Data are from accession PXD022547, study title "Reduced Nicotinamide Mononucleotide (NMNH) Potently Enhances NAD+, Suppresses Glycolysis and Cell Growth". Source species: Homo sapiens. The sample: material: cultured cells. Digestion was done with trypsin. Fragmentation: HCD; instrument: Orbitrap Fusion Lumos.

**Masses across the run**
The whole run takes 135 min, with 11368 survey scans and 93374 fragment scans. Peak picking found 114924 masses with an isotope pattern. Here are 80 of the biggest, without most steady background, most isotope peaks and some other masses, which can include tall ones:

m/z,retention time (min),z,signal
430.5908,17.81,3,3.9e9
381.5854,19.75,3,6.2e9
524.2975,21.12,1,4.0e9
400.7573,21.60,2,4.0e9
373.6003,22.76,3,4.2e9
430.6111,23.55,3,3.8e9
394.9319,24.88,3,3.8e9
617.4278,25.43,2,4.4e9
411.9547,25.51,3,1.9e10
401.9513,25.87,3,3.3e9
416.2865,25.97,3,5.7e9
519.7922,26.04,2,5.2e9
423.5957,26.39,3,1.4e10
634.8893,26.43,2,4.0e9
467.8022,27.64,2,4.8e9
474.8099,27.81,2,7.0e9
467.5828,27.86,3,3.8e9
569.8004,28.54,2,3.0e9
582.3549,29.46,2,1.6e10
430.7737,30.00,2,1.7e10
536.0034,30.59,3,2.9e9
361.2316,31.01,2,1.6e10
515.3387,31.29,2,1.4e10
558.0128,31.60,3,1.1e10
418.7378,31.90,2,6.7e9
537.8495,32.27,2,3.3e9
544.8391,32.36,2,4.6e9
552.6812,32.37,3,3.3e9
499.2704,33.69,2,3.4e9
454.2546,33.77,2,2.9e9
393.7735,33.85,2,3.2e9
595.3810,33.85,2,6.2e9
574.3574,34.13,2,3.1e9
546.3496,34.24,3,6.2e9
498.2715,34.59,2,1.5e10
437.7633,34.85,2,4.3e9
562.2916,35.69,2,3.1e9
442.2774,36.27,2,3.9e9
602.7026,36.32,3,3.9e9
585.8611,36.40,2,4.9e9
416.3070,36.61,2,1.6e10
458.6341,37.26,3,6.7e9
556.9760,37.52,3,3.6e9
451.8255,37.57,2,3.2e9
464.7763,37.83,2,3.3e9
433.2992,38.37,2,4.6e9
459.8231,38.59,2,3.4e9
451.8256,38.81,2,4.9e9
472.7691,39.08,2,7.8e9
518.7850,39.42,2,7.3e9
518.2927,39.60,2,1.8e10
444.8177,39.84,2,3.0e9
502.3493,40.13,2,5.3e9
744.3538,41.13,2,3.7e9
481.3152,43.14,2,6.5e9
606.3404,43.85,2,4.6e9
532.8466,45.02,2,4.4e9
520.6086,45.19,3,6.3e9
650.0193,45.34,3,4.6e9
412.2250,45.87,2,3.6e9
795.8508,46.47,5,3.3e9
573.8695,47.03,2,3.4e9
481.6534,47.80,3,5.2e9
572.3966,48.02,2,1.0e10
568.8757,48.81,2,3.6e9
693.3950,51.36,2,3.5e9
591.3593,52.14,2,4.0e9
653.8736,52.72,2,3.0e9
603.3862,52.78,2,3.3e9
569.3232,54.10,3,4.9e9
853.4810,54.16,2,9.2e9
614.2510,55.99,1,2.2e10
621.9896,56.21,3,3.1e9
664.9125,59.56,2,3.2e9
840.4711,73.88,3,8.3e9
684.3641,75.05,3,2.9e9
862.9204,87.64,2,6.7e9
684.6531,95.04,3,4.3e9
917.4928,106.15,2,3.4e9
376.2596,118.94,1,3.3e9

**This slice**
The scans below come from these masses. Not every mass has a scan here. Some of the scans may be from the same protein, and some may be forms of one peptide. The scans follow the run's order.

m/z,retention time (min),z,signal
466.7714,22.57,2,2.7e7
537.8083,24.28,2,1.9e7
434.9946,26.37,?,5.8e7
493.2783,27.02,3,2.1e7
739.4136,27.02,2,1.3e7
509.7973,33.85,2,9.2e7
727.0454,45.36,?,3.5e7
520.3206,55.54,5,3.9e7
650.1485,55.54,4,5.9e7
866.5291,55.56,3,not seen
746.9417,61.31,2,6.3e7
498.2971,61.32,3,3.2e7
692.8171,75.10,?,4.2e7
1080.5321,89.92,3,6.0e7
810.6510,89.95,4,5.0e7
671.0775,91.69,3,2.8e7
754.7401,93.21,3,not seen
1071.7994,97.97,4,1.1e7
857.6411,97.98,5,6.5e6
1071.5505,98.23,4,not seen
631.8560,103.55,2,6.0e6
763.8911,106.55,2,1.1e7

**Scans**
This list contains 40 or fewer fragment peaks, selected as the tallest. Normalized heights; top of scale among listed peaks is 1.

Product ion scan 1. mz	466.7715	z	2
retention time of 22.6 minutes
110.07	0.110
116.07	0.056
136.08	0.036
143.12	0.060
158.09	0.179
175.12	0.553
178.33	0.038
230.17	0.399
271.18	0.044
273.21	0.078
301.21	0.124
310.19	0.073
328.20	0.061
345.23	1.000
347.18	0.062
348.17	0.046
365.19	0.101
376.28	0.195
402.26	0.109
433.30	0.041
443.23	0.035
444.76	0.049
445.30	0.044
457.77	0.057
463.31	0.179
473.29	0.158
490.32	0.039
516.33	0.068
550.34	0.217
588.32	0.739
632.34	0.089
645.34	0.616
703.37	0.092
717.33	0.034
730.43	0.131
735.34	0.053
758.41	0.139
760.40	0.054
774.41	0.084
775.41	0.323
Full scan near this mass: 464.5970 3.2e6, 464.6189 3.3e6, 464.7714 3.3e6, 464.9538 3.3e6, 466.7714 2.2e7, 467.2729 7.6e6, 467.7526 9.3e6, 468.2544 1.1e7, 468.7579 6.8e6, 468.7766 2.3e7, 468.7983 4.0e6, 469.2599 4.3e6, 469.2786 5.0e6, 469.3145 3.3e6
Explained peaks: {"158.09": "y1-17", "175.12": "y1", "230.17": "whole tag", "271.18": "y2-17", "273.21": "a1", "301.21": "b1", "328.20": "y3-17", "345.23": "y3", "402.26": "b2", "443.23": "y4-17", "445.30": "a3", "457.77": "precursor-18^2", "473.29": "b3", "588.32": "b4", "632.34": "y6", "645.34": "b5"}
Putative peptide: [+229.1629]-ATADGLR, 99%
Source protein: Neutral alpha-glucosidase AB (GANAB, Q14697)

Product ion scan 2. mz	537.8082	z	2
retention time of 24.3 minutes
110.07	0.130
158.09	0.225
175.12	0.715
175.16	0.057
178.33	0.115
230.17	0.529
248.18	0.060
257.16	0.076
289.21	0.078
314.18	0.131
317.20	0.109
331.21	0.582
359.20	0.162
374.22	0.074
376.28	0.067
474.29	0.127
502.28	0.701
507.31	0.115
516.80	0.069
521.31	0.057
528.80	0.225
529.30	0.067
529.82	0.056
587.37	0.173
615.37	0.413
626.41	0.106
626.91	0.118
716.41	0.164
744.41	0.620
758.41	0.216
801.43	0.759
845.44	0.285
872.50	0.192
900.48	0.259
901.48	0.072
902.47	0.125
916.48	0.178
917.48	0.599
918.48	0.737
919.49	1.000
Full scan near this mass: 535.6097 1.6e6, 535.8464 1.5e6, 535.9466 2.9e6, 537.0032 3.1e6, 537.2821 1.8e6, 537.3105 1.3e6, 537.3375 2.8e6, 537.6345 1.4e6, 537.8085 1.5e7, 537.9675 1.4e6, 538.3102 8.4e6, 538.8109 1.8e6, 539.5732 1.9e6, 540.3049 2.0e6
Explained peaks: {"158.09": "y1-17", "175.12": "y1", "230.17": "whole tag", "257.16": "y2-17", "289.21": "a1", "314.18": "y3-17", "317.20": "b1", "331.21": "y3", "374.22": "b2", "474.29": "a3", "502.28": "b3", "528.80": "precursor-18^2", "529.30": "precursor-17^2", "587.37": "a4", "615.37": "b4", "716.41": "a5", "744.41": "b5", "758.41": "y7", "801.43": "b6"}
Putative peptide: [+229.1629]-SGQIEGVR, 99%
Source protein: PH-interacting protein (PHIP, Q8WWQ0)

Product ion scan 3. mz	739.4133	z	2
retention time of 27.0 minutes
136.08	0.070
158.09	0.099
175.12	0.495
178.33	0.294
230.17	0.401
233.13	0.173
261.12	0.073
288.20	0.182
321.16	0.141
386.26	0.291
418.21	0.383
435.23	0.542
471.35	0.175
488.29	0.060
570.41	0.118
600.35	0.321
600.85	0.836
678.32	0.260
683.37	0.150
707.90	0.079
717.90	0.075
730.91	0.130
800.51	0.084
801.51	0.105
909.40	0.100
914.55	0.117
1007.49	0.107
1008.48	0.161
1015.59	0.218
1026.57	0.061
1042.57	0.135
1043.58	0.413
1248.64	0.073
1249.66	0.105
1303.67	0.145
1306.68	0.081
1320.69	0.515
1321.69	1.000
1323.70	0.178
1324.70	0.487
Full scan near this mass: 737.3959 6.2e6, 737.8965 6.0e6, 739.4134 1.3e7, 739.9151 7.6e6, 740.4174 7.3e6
Explained peaks: {"136.08": "imm Y", "158.09": "y1-17", "175.12": "y1", "230.17": "whole tag", "321.16": "y2-17", "418.21": "y3-17", "435.23": "y3", "471.35": "b2", "570.41": "b3", "678.32": "y6", "730.91": "precursor-17^2", "800.51": "b5", "914.55": "b7", "1007.49": "y9", "1015.59": "a8", "1026.57": "b8-17", "1043.58": "b8"}
Putative peptide: LK[+229.1629]VTEGGEPYR, 99%
Source protein: Neutral alpha-glucosidase AB (GANAB, Q14697)

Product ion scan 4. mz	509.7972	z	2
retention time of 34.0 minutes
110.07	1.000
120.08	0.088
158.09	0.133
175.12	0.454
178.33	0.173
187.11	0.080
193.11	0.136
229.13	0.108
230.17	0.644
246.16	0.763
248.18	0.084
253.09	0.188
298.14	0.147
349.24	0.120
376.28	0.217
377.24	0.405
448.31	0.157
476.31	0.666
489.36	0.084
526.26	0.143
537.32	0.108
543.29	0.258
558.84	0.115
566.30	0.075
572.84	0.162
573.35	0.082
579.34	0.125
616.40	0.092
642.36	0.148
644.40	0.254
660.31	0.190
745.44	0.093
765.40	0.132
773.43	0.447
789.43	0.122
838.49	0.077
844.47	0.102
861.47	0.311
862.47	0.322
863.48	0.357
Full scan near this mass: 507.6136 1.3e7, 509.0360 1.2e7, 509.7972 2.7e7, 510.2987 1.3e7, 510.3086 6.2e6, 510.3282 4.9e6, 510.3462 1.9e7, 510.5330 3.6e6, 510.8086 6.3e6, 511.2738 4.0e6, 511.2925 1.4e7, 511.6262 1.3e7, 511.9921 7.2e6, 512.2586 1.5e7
Explained peaks: {"120.08": "imm F", "158.09": "y1-17", "175.12": "y1", "229.13": "y2-17", "230.17": "whole tag", "246.16": "y2", "298.14": "int. PAE", "349.24": "a1", "377.24": "b1", "448.31": "a2", "476.31": "b2", "526.26": "y5-17", "543.29": "y5", "616.40": "a4", "642.36": "y6", "644.40": "b4", "745.44": "a5", "773.43": "b5"}
Putative peptide: [+229.1629]-FVPAEAR, 98%
Source protein: Large subunit GTPase 1 homolog (LSG1, Q9H089)

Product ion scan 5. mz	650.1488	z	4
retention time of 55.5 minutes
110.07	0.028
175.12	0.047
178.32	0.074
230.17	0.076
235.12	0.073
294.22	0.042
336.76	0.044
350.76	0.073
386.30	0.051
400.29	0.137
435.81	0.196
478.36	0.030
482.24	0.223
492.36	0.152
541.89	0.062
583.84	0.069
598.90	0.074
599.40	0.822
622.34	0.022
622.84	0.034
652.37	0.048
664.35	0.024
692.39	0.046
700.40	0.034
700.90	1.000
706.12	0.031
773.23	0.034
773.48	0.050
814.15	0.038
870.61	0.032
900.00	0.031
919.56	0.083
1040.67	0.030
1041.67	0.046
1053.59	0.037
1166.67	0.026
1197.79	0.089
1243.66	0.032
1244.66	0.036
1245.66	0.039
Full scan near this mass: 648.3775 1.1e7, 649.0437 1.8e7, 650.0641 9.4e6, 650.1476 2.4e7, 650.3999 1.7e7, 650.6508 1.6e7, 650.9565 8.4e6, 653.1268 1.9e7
Explained peaks: {"110.07": "imm H", "175.12": "y1", "230.17": "whole tag", "235.12": "int. PH", "294.22": "b1^2", "350.76": "b2^2", "400.29": "b3^2", "435.81": "b4^2", "482.24": "y4", "492.36": "b5^2", "541.89": "b6^2", "583.84": "y8^2", "599.40": "b7^2", "652.37": "y9^2", "692.39": "y10-17^2", "700.90": "y10^2", "706.12": "b13^3", "870.61": "b4", "900.00": "y14^2", "919.56": "int. PHIK[+229.1629]VD", "1053.59": "y7", "1166.67": "y8", "1197.79": "b7"}
Putative peptide: [+229.1629]-K[+229.1629]LVAIVDPHIK[+229.1629]VDSGYR, 99%
Source protein: Neutral alpha-glucosidase AB (GANAB, Q14697)

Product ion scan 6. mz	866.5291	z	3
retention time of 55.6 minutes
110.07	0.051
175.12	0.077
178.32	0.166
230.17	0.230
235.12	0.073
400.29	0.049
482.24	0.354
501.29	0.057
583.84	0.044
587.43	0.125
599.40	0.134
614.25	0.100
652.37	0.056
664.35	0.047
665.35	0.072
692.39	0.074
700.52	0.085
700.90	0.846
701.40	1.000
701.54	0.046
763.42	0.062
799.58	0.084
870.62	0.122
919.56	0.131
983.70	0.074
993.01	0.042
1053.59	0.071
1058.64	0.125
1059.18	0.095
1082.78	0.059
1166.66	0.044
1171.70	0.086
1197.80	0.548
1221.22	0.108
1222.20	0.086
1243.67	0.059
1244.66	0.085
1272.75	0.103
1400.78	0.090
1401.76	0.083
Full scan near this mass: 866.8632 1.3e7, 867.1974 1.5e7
Same neutral mass as scan 5, at another charge and at about the same time. Recurring here: that scan's b7^2, y1, y4, y7, y8, y8^2, y9^2 and y10^2.
Explained peaks: {"110.07": "imm H", "175.12": "y1", "230.17": "whole tag", "235.12": "int. PH", "400.29": "b3^2", "482.24": "y4", "583.84": "y8^2", "587.43": "b1", "599.40": "b7^2", "652.37": "y9^2", "692.39": "y10-17^2", "700.52": "b2", "700.90": "y10^2", "701.40": "y10^2 13C", "799.58": "b3", "870.62": "b4", "919.56": "int. PHIK[+229.1629]VD", "983.70": "b5", "1053.59": "y7", "1082.78": "b6", "1166.66": "y8", "1197.80": "b7", "1400.78": "y10"}
Putative peptide: [+229.1629]-K[+229.1629]LVAIVDPHIK[+229.1629]VDSGYR, 99%
Source protein: Neutral alpha-glucosidase AB (GANAB, Q14697)

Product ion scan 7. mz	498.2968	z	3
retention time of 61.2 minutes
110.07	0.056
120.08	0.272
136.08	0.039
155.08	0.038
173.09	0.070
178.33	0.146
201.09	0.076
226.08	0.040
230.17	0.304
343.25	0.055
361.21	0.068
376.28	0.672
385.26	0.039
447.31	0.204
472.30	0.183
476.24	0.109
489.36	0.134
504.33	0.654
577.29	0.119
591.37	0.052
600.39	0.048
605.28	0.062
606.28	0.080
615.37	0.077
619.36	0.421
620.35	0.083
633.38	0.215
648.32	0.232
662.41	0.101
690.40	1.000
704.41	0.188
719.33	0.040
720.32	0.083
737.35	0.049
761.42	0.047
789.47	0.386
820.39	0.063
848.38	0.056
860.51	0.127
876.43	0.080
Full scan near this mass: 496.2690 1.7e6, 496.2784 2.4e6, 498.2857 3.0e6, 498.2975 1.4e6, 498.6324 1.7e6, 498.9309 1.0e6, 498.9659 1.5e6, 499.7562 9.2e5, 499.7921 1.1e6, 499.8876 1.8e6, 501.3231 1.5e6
Explained peaks: {"120.08": "imm F", "173.09": "int. AE-28", "201.09": "int. AE", "230.17": "whole tag", "343.25": "b1", "376.28": "y1", "447.31": "y2", "472.30": "b2", "504.33": "y3", "591.37": "a3", "615.37": "y4-18", "619.36": "b3", "633.38": "y4", "662.41": "a4", "690.40": "b4", "704.41": "y5", "789.47": "b5", "860.51": "b6"}
Putative peptide: [+229.1629]-IEFAVAEGAK[+229.1629], 99%
Source protein: Serine/threonine-protein kinase N2 (PKN2, Q16513)

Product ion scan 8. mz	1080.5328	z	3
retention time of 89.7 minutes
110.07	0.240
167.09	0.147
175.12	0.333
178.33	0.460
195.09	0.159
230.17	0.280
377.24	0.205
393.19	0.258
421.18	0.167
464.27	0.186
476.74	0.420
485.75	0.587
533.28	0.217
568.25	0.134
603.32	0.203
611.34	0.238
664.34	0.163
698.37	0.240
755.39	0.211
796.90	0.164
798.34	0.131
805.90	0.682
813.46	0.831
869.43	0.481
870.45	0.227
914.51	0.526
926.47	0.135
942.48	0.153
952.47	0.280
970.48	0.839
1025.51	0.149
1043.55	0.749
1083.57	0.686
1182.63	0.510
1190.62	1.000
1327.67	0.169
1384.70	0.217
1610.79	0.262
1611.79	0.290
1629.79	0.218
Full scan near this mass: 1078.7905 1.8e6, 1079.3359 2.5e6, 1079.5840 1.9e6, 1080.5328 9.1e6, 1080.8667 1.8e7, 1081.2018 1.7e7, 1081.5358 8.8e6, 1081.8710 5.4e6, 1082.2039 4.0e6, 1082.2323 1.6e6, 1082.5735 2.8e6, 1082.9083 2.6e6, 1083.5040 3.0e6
Explained peaks: {"110.07": "imm H", "167.09": "int. GH-28", "175.12": "y1", "195.09": "int. GH", "230.17": "whole tag", "377.24": "b1", "421.18": "int. PEGH", "464.27": "b2", "568.25": "int. PEGHF", "603.32": "y4", "611.34": "b3", "664.34": "y10^2", "698.37": "b4", "755.39": "b5", "796.90": "y13-18^2", "805.90": "y13^2", "813.46": "y6", "869.43": "b6", "914.51": "y7", "952.47": "b7-18", "970.48": "b7", "1043.55": "y8", "1083.57": "b8", "1182.63": "b9", "1190.62": "y9", "1327.67": "y10", "1384.70": "y11", "1610.79": "y13", "1611.79": "b14-18", "1629.79": "b14"}
Putative peptide: [+229.1629]-FSFSGNTLVSSSADPEGHFETPIWIER, 99%
Source protein: Neutral alpha-glucosidase AB (GANAB, Q14697)

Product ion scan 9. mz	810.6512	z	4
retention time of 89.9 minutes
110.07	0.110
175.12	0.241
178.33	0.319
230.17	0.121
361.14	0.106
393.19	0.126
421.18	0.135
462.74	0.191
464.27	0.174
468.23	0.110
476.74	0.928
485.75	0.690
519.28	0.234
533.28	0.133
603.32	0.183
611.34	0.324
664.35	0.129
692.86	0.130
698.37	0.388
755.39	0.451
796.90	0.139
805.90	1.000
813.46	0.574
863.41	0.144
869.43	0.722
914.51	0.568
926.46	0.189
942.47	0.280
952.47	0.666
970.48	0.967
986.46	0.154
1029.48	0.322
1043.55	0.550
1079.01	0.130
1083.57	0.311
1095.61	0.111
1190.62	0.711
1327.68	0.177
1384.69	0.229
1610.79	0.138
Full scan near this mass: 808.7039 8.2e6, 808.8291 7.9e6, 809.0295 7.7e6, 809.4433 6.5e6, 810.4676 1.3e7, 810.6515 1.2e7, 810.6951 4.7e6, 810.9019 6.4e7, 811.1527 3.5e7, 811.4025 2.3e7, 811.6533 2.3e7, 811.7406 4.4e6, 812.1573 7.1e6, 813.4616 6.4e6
The same neutral mass as scan 8, in a different charge state and at about the same time. Recurring here: that scan's y7, y8, y9, y10, y10^2, y11, y13 and y13^2.
Explained peaks: {"110.07": "imm H", "175.12": "y1", "230.17": "whole tag", "361.14": "int. SSAD", "421.18": "int. PEGH", "464.27": "b2", "603.32": "y4", "611.34": "b3", "664.35": "y10^2", "692.86": "y11^2", "698.37": "b4", "755.39": "b5", "796.90": "y13-18^2", "805.90": "y13^2", "813.46": "y6", "863.41": "y14^2", "869.43": "b6", "914.51": "y7", "952.47": "b7-18", "970.48": "b7", "1029.48": "y18^2", "1043.55": "y8", "1079.01": "y19^2", "1083.57": "b8", "1190.62": "y9", "1327.68": "y10", "1384.69": "y11", "1610.79": "y13"}
Putative peptide: [+229.1629]-FSFSGNTLVSSSADPEGHFETPIWIER, 99%
Source protein: Neutral alpha-glucosidase AB (GANAB, Q14697)

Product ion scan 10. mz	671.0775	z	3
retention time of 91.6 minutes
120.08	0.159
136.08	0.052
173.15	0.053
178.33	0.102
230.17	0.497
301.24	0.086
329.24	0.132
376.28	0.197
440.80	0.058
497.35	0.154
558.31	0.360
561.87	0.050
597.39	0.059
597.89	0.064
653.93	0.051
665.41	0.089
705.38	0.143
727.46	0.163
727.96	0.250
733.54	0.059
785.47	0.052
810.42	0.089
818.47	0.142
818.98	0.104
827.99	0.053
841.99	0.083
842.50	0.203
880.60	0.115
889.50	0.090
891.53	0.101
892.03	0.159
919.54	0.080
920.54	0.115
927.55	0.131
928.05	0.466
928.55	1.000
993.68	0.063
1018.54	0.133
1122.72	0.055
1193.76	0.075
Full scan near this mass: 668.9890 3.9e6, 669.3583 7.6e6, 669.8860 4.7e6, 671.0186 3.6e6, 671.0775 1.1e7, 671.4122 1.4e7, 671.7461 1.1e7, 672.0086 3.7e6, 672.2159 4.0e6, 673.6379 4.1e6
Explained peaks: {"120.08": "imm F", "230.17": "whole tag", "301.24": "a1", "329.24": "b1", "376.28": "y1", "440.80": "y3^2", "497.35": "y4^2", "558.31": "b3", "561.87": "y5^2", "597.39": "y6^2", "597.89": "y6^2 13C", "653.93": "y7^2", "665.41": "precursor-17^3", "705.38": "b4", "727.46": "y8^2", "727.96": "y8^2 13C", "733.54": "y2", "818.47": "b5", "841.99": "y10^2", "880.60": "y3", "889.50": "b6", "993.68": "y4", "1018.54": "b7", "1122.72": "y5", "1193.76": "y6"}
Putative peptide: [+229.1629]-VNDFLAEIFK[+229.1629]K[+229.1629], 99%
Source protein: Cytoskeleton-associated protein 5 (CKAP5, Q14008)

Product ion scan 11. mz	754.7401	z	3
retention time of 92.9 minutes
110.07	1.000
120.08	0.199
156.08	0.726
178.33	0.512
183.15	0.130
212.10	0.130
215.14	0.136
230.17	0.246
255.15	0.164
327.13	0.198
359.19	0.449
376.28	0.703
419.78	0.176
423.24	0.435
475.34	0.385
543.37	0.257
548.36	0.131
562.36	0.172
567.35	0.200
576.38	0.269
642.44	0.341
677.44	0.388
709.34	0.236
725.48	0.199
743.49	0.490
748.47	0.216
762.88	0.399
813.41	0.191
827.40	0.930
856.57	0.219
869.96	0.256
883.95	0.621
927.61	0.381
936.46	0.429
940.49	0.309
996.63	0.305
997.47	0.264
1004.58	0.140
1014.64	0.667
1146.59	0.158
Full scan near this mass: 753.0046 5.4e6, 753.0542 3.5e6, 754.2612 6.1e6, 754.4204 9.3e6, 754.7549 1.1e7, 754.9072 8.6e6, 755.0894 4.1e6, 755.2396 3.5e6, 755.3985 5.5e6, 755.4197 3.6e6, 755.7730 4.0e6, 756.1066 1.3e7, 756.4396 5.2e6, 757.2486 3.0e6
Explained peaks: no assignments
Putative peptide: no reliable match

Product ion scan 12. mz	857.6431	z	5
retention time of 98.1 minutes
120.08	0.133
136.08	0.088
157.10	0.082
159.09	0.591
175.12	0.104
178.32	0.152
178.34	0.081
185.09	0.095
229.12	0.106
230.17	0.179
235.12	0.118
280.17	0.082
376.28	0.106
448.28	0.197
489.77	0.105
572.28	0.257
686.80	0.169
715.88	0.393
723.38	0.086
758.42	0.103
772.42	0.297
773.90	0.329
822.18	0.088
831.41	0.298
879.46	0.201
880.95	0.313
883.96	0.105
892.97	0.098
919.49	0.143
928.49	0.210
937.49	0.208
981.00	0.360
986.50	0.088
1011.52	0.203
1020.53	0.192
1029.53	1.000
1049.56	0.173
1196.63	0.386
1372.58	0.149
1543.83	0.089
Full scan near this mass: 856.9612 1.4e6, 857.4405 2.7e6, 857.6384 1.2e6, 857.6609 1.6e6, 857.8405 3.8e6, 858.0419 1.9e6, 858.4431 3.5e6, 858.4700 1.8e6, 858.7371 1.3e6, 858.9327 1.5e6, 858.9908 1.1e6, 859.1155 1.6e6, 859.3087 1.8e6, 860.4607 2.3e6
Explained peaks: {"120.08": "imm F", "136.08": "imm Y", "157.10": "int. PS-28", "159.09": "imm W", "175.12": "y1", "185.09": "int. PS", "230.17": "whole tag", "235.12": "int. PH", "448.28": "b2", "572.28": "y4", "715.88": "b11^2", "723.38": "y9^2", "772.42": "b12^2", "773.90": "y10^2", "831.41": "y11^2", "879.46": "b6", "880.95": "y12^2", "883.96": "b15-18^2", "892.97": "b15^2", "919.49": "b16-18^2", "928.49": "b16^2", "937.49": "y13^2", "981.00": "y14^2", "1011.52": "b18-18^2", "1020.53": "b18^2", "1029.53": "y15^2", "1049.56": "b8", "1196.63": "b9", "1543.83": "b12"}
Putative peptide: [+229.1629]-AFPYGNVAFPHLPGSAPSWPSLVDTSK[+229.1629]QWDYYAR as its M+1 isotope, 99%
Source protein: Pre-mRNA 3'-end-processing factor FIP1 (FIP1L1, Q6UN15)

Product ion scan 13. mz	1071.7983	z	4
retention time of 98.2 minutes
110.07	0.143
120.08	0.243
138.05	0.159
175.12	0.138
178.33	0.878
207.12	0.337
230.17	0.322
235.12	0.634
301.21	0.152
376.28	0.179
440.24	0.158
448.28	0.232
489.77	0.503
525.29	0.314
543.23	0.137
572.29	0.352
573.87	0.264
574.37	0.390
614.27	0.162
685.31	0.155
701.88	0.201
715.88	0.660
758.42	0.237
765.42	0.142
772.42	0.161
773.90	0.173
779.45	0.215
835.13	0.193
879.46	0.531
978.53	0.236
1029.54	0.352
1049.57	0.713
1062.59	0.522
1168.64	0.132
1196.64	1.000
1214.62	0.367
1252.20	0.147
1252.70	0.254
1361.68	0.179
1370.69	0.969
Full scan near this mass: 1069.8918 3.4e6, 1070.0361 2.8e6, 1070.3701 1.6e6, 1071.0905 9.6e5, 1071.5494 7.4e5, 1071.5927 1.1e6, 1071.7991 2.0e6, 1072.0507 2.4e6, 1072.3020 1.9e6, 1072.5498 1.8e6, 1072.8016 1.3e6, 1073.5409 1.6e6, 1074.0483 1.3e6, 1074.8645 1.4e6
Explained peaks: {"110.07": "imm H", "120.08": "imm F", "175.12": "y1", "207.12": "int. PH-28", "230.17": "whole tag", "235.12": "int. PH", "301.21": "b1", "448.28": "b2", "572.29": "y4", "715.88": "b11^2", "765.42": "b5", "772.42": "b12^2", "773.90": "y10^2", "879.46": "b6", "978.53": "b7", "1029.54": "y15^2", "1049.57": "b8", "1168.64": "a9", "1196.64": "b9", "1214.62": "y18^2", "1361.68": "y22-18^2", "1370.69": "y22^2"}
Putative peptide: [+229.1629]-AFPYGNVAFPHLPGSAPSWPSLVDTSK[+229.1629]QWDYYAR as its M+1 isotope, 90%
Source protein: Pre-mRNA 3'-end-processing factor FIP1 (FIP1L1, Q6UN15)

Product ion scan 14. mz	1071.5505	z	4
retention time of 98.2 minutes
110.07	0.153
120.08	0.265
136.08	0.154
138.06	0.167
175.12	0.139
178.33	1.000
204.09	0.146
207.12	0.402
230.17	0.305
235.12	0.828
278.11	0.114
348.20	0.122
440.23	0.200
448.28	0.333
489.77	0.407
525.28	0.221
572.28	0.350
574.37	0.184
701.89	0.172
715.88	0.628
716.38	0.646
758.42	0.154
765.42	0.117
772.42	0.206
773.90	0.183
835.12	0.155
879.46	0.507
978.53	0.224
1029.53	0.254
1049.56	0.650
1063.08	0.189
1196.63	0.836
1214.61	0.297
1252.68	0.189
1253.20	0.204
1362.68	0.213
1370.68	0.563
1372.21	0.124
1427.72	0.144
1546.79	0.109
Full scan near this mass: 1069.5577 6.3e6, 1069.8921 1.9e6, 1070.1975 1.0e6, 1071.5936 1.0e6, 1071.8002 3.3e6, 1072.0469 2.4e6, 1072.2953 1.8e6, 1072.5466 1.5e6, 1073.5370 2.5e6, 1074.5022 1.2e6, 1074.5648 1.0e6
Explained peaks: {"110.07": "imm H", "120.08": "imm F", "136.08": "imm Y", "175.12": "y1", "207.12": "int. PH-28", "230.17": "whole tag", "235.12": "int. PH", "348.20": "int. PHL", "448.28": "b2", "572.28": "y4", "715.88": "b11^2", "716.38": "b11^2 13C", "772.42": "b12^2", "773.90": "y10^2", "879.46": "b6", "978.53": "b7", "1029.53": "y15^2", "1049.56": "b8", "1196.63": "b9", "1214.61": "y18^2", "1370.68": "y22^2", "1427.72": "y9-18", "1546.79": "y10"}
Putative peptide: [+229.1629]-AFPYGNVAFPHLPGSAPSWPSLVDTSK[+229.1629]QWDYYAR, 90%
Source protein: Pre-mRNA 3'-end-processing factor FIP1 (FIP1L1, Q6UN15)

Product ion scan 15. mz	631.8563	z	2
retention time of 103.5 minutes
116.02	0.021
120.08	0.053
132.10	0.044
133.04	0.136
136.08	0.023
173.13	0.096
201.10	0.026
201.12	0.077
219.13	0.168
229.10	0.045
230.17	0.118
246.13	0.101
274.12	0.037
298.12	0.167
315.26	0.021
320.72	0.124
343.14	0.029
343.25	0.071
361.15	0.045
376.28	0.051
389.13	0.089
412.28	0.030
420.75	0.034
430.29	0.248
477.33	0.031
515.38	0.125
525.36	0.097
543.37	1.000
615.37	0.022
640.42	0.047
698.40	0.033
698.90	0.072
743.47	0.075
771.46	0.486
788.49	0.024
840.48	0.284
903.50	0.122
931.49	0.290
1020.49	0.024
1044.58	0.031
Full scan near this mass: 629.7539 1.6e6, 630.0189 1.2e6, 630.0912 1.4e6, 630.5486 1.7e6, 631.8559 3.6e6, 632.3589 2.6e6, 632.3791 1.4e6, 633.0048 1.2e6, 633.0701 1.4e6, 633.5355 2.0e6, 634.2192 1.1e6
Explained peaks: {"132.10": "y1", "133.04": "imm C(cam)", "201.10": "int. PM-28", "201.12": "y2-18", "219.13": "y2", "229.10": "int. PM", "230.17": "whole tag", "246.13": "int. C[+57.0215]L-28", "274.12": "int. C[+57.0215]L", "315.26": "a1", "343.25": "b1", "389.13": "int. PMC[+57.0215]", "412.28": "b2-18", "430.29": "b2", "515.38": "a3", "525.36": "b3-18", "543.37": "b3", "640.42": "b4", "743.47": "a5", "771.46": "b5", "903.50": "a6", "931.49": "b6", "1044.58": "b7"}
Putative peptide: [+229.1629]-ISIPMC[+57.0215]LSL, 99%
Source protein: Neutral alpha-glucosidase AB (GANAB, Q14697)

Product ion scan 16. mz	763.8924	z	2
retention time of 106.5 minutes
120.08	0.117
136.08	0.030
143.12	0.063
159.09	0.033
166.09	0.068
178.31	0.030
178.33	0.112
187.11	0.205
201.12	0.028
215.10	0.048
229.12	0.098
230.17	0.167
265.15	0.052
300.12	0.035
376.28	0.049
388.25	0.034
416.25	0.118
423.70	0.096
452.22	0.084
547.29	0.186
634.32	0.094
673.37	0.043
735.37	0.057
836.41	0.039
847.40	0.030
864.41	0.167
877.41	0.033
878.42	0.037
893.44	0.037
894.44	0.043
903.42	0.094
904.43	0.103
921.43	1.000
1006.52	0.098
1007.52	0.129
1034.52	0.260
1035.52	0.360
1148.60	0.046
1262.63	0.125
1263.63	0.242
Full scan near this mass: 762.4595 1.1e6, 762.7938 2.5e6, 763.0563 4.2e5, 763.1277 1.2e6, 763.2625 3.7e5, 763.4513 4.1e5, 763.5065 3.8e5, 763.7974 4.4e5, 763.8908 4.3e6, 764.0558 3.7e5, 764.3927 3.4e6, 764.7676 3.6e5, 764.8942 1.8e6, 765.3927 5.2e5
Explained peaks: {"120.08": "imm F", "159.09": "imm W", "166.09": "y1", "187.11": "int. DV-28", "201.12": "int. ID-28", "215.10": "int. DV", "229.12": "int. ID", "230.17": "whole tag", "265.15": "y2", "388.25": "a1", "416.25": "b1", "547.29": "b2", "634.32": "b3", "836.41": "a5", "864.41": "b5", "893.44": "a6", "903.42": "b6-18", "904.43": "b6-18 13C", "921.43": "b6", "1006.52": "a7", "1034.52": "b7", "1262.63": "b9"}
Putative peptide: [+229.1629]-WMSETGIIDVF, 99%
Source protein: Neutral alpha-glucosidase AB (GANAB, Q14697)

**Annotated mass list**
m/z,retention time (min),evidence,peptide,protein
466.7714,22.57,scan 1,[+229.1629]-ATADGLR,GANAB
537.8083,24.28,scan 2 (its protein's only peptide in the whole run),[+229.1629]-SGQIEGVR,PHIP (rests on one peptide)
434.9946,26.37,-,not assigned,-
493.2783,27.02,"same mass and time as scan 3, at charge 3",LK[+229.1629]VTEGGEPYR,GANAB
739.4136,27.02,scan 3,LK[+229.1629]VTEGGEPYR,GANAB
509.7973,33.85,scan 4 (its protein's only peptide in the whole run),[+229.1629]-FVPAEAR,LSG1 (rests on one peptide)
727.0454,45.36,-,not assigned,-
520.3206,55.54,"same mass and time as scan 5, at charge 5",[+229.1629]-K[+229.1629]LVAIVDPHIK[+229.1629]VDSGYR,GANAB
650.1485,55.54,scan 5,[+229.1629]-K[+229.1629]LVAIVDPHIK[+229.1629]VDSGYR,GANAB
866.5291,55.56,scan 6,[+229.1629]-K[+229.1629]LVAIVDPHIK[+229.1629]VDSGYR,GANAB
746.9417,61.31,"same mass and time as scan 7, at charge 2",[+229.1629]-IEFAVAEGAK[+229.1629],PKN2
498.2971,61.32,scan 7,[+229.1629]-IEFAVAEGAK[+229.1629],PKN2
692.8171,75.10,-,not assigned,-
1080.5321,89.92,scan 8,[+229.1629]-FSFSGNTLVSSSADPEGHFETPIWIER,GANAB
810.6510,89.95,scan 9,[+229.1629]-FSFSGNTLVSSSADPEGHFETPIWIER,GANAB
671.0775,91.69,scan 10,[+229.1629]-VNDFLAEIFK[+229.1629]K[+229.1629],CKAP5
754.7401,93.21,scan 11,not assigned,-
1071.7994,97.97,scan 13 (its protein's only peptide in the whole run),[+229.1629]-AFPYGNVAFPHLPGSAPSWPSLVDTSK[+229.1629]QWDYYAR as its M+1 isotope,FIP1L1 (rests on one peptide)
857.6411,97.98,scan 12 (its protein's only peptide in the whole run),[+229.1629]-AFPYGNVAFPHLPGSAPSWPSLVDTSK[+229.1629]QWDYYAR as its M+1 isotope,FIP1L1 (rests on one peptide)
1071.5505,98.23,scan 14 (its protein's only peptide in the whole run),[+229.1629]-AFPYGNVAFPHLPGSAPSWPSLVDTSK[+229.1629]QWDYYAR,FIP1L1 (rests on one peptide)
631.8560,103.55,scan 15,[+229.1629]-ISIPMC[+57.0215]LSL,GANAB
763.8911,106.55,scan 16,[+229.1629]-WMSETGIIDVF,GANAB

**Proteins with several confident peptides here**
- Scans 1, 3, 5, 6, 8, 9, 15 and 16: 6 peptides of Neutral alpha-glucosidase AB (GANAB, Q14697). These scans cover residues 268-278, 355-365, 462-478, 582-588, 628-636 and 865-891 of its 944 residues.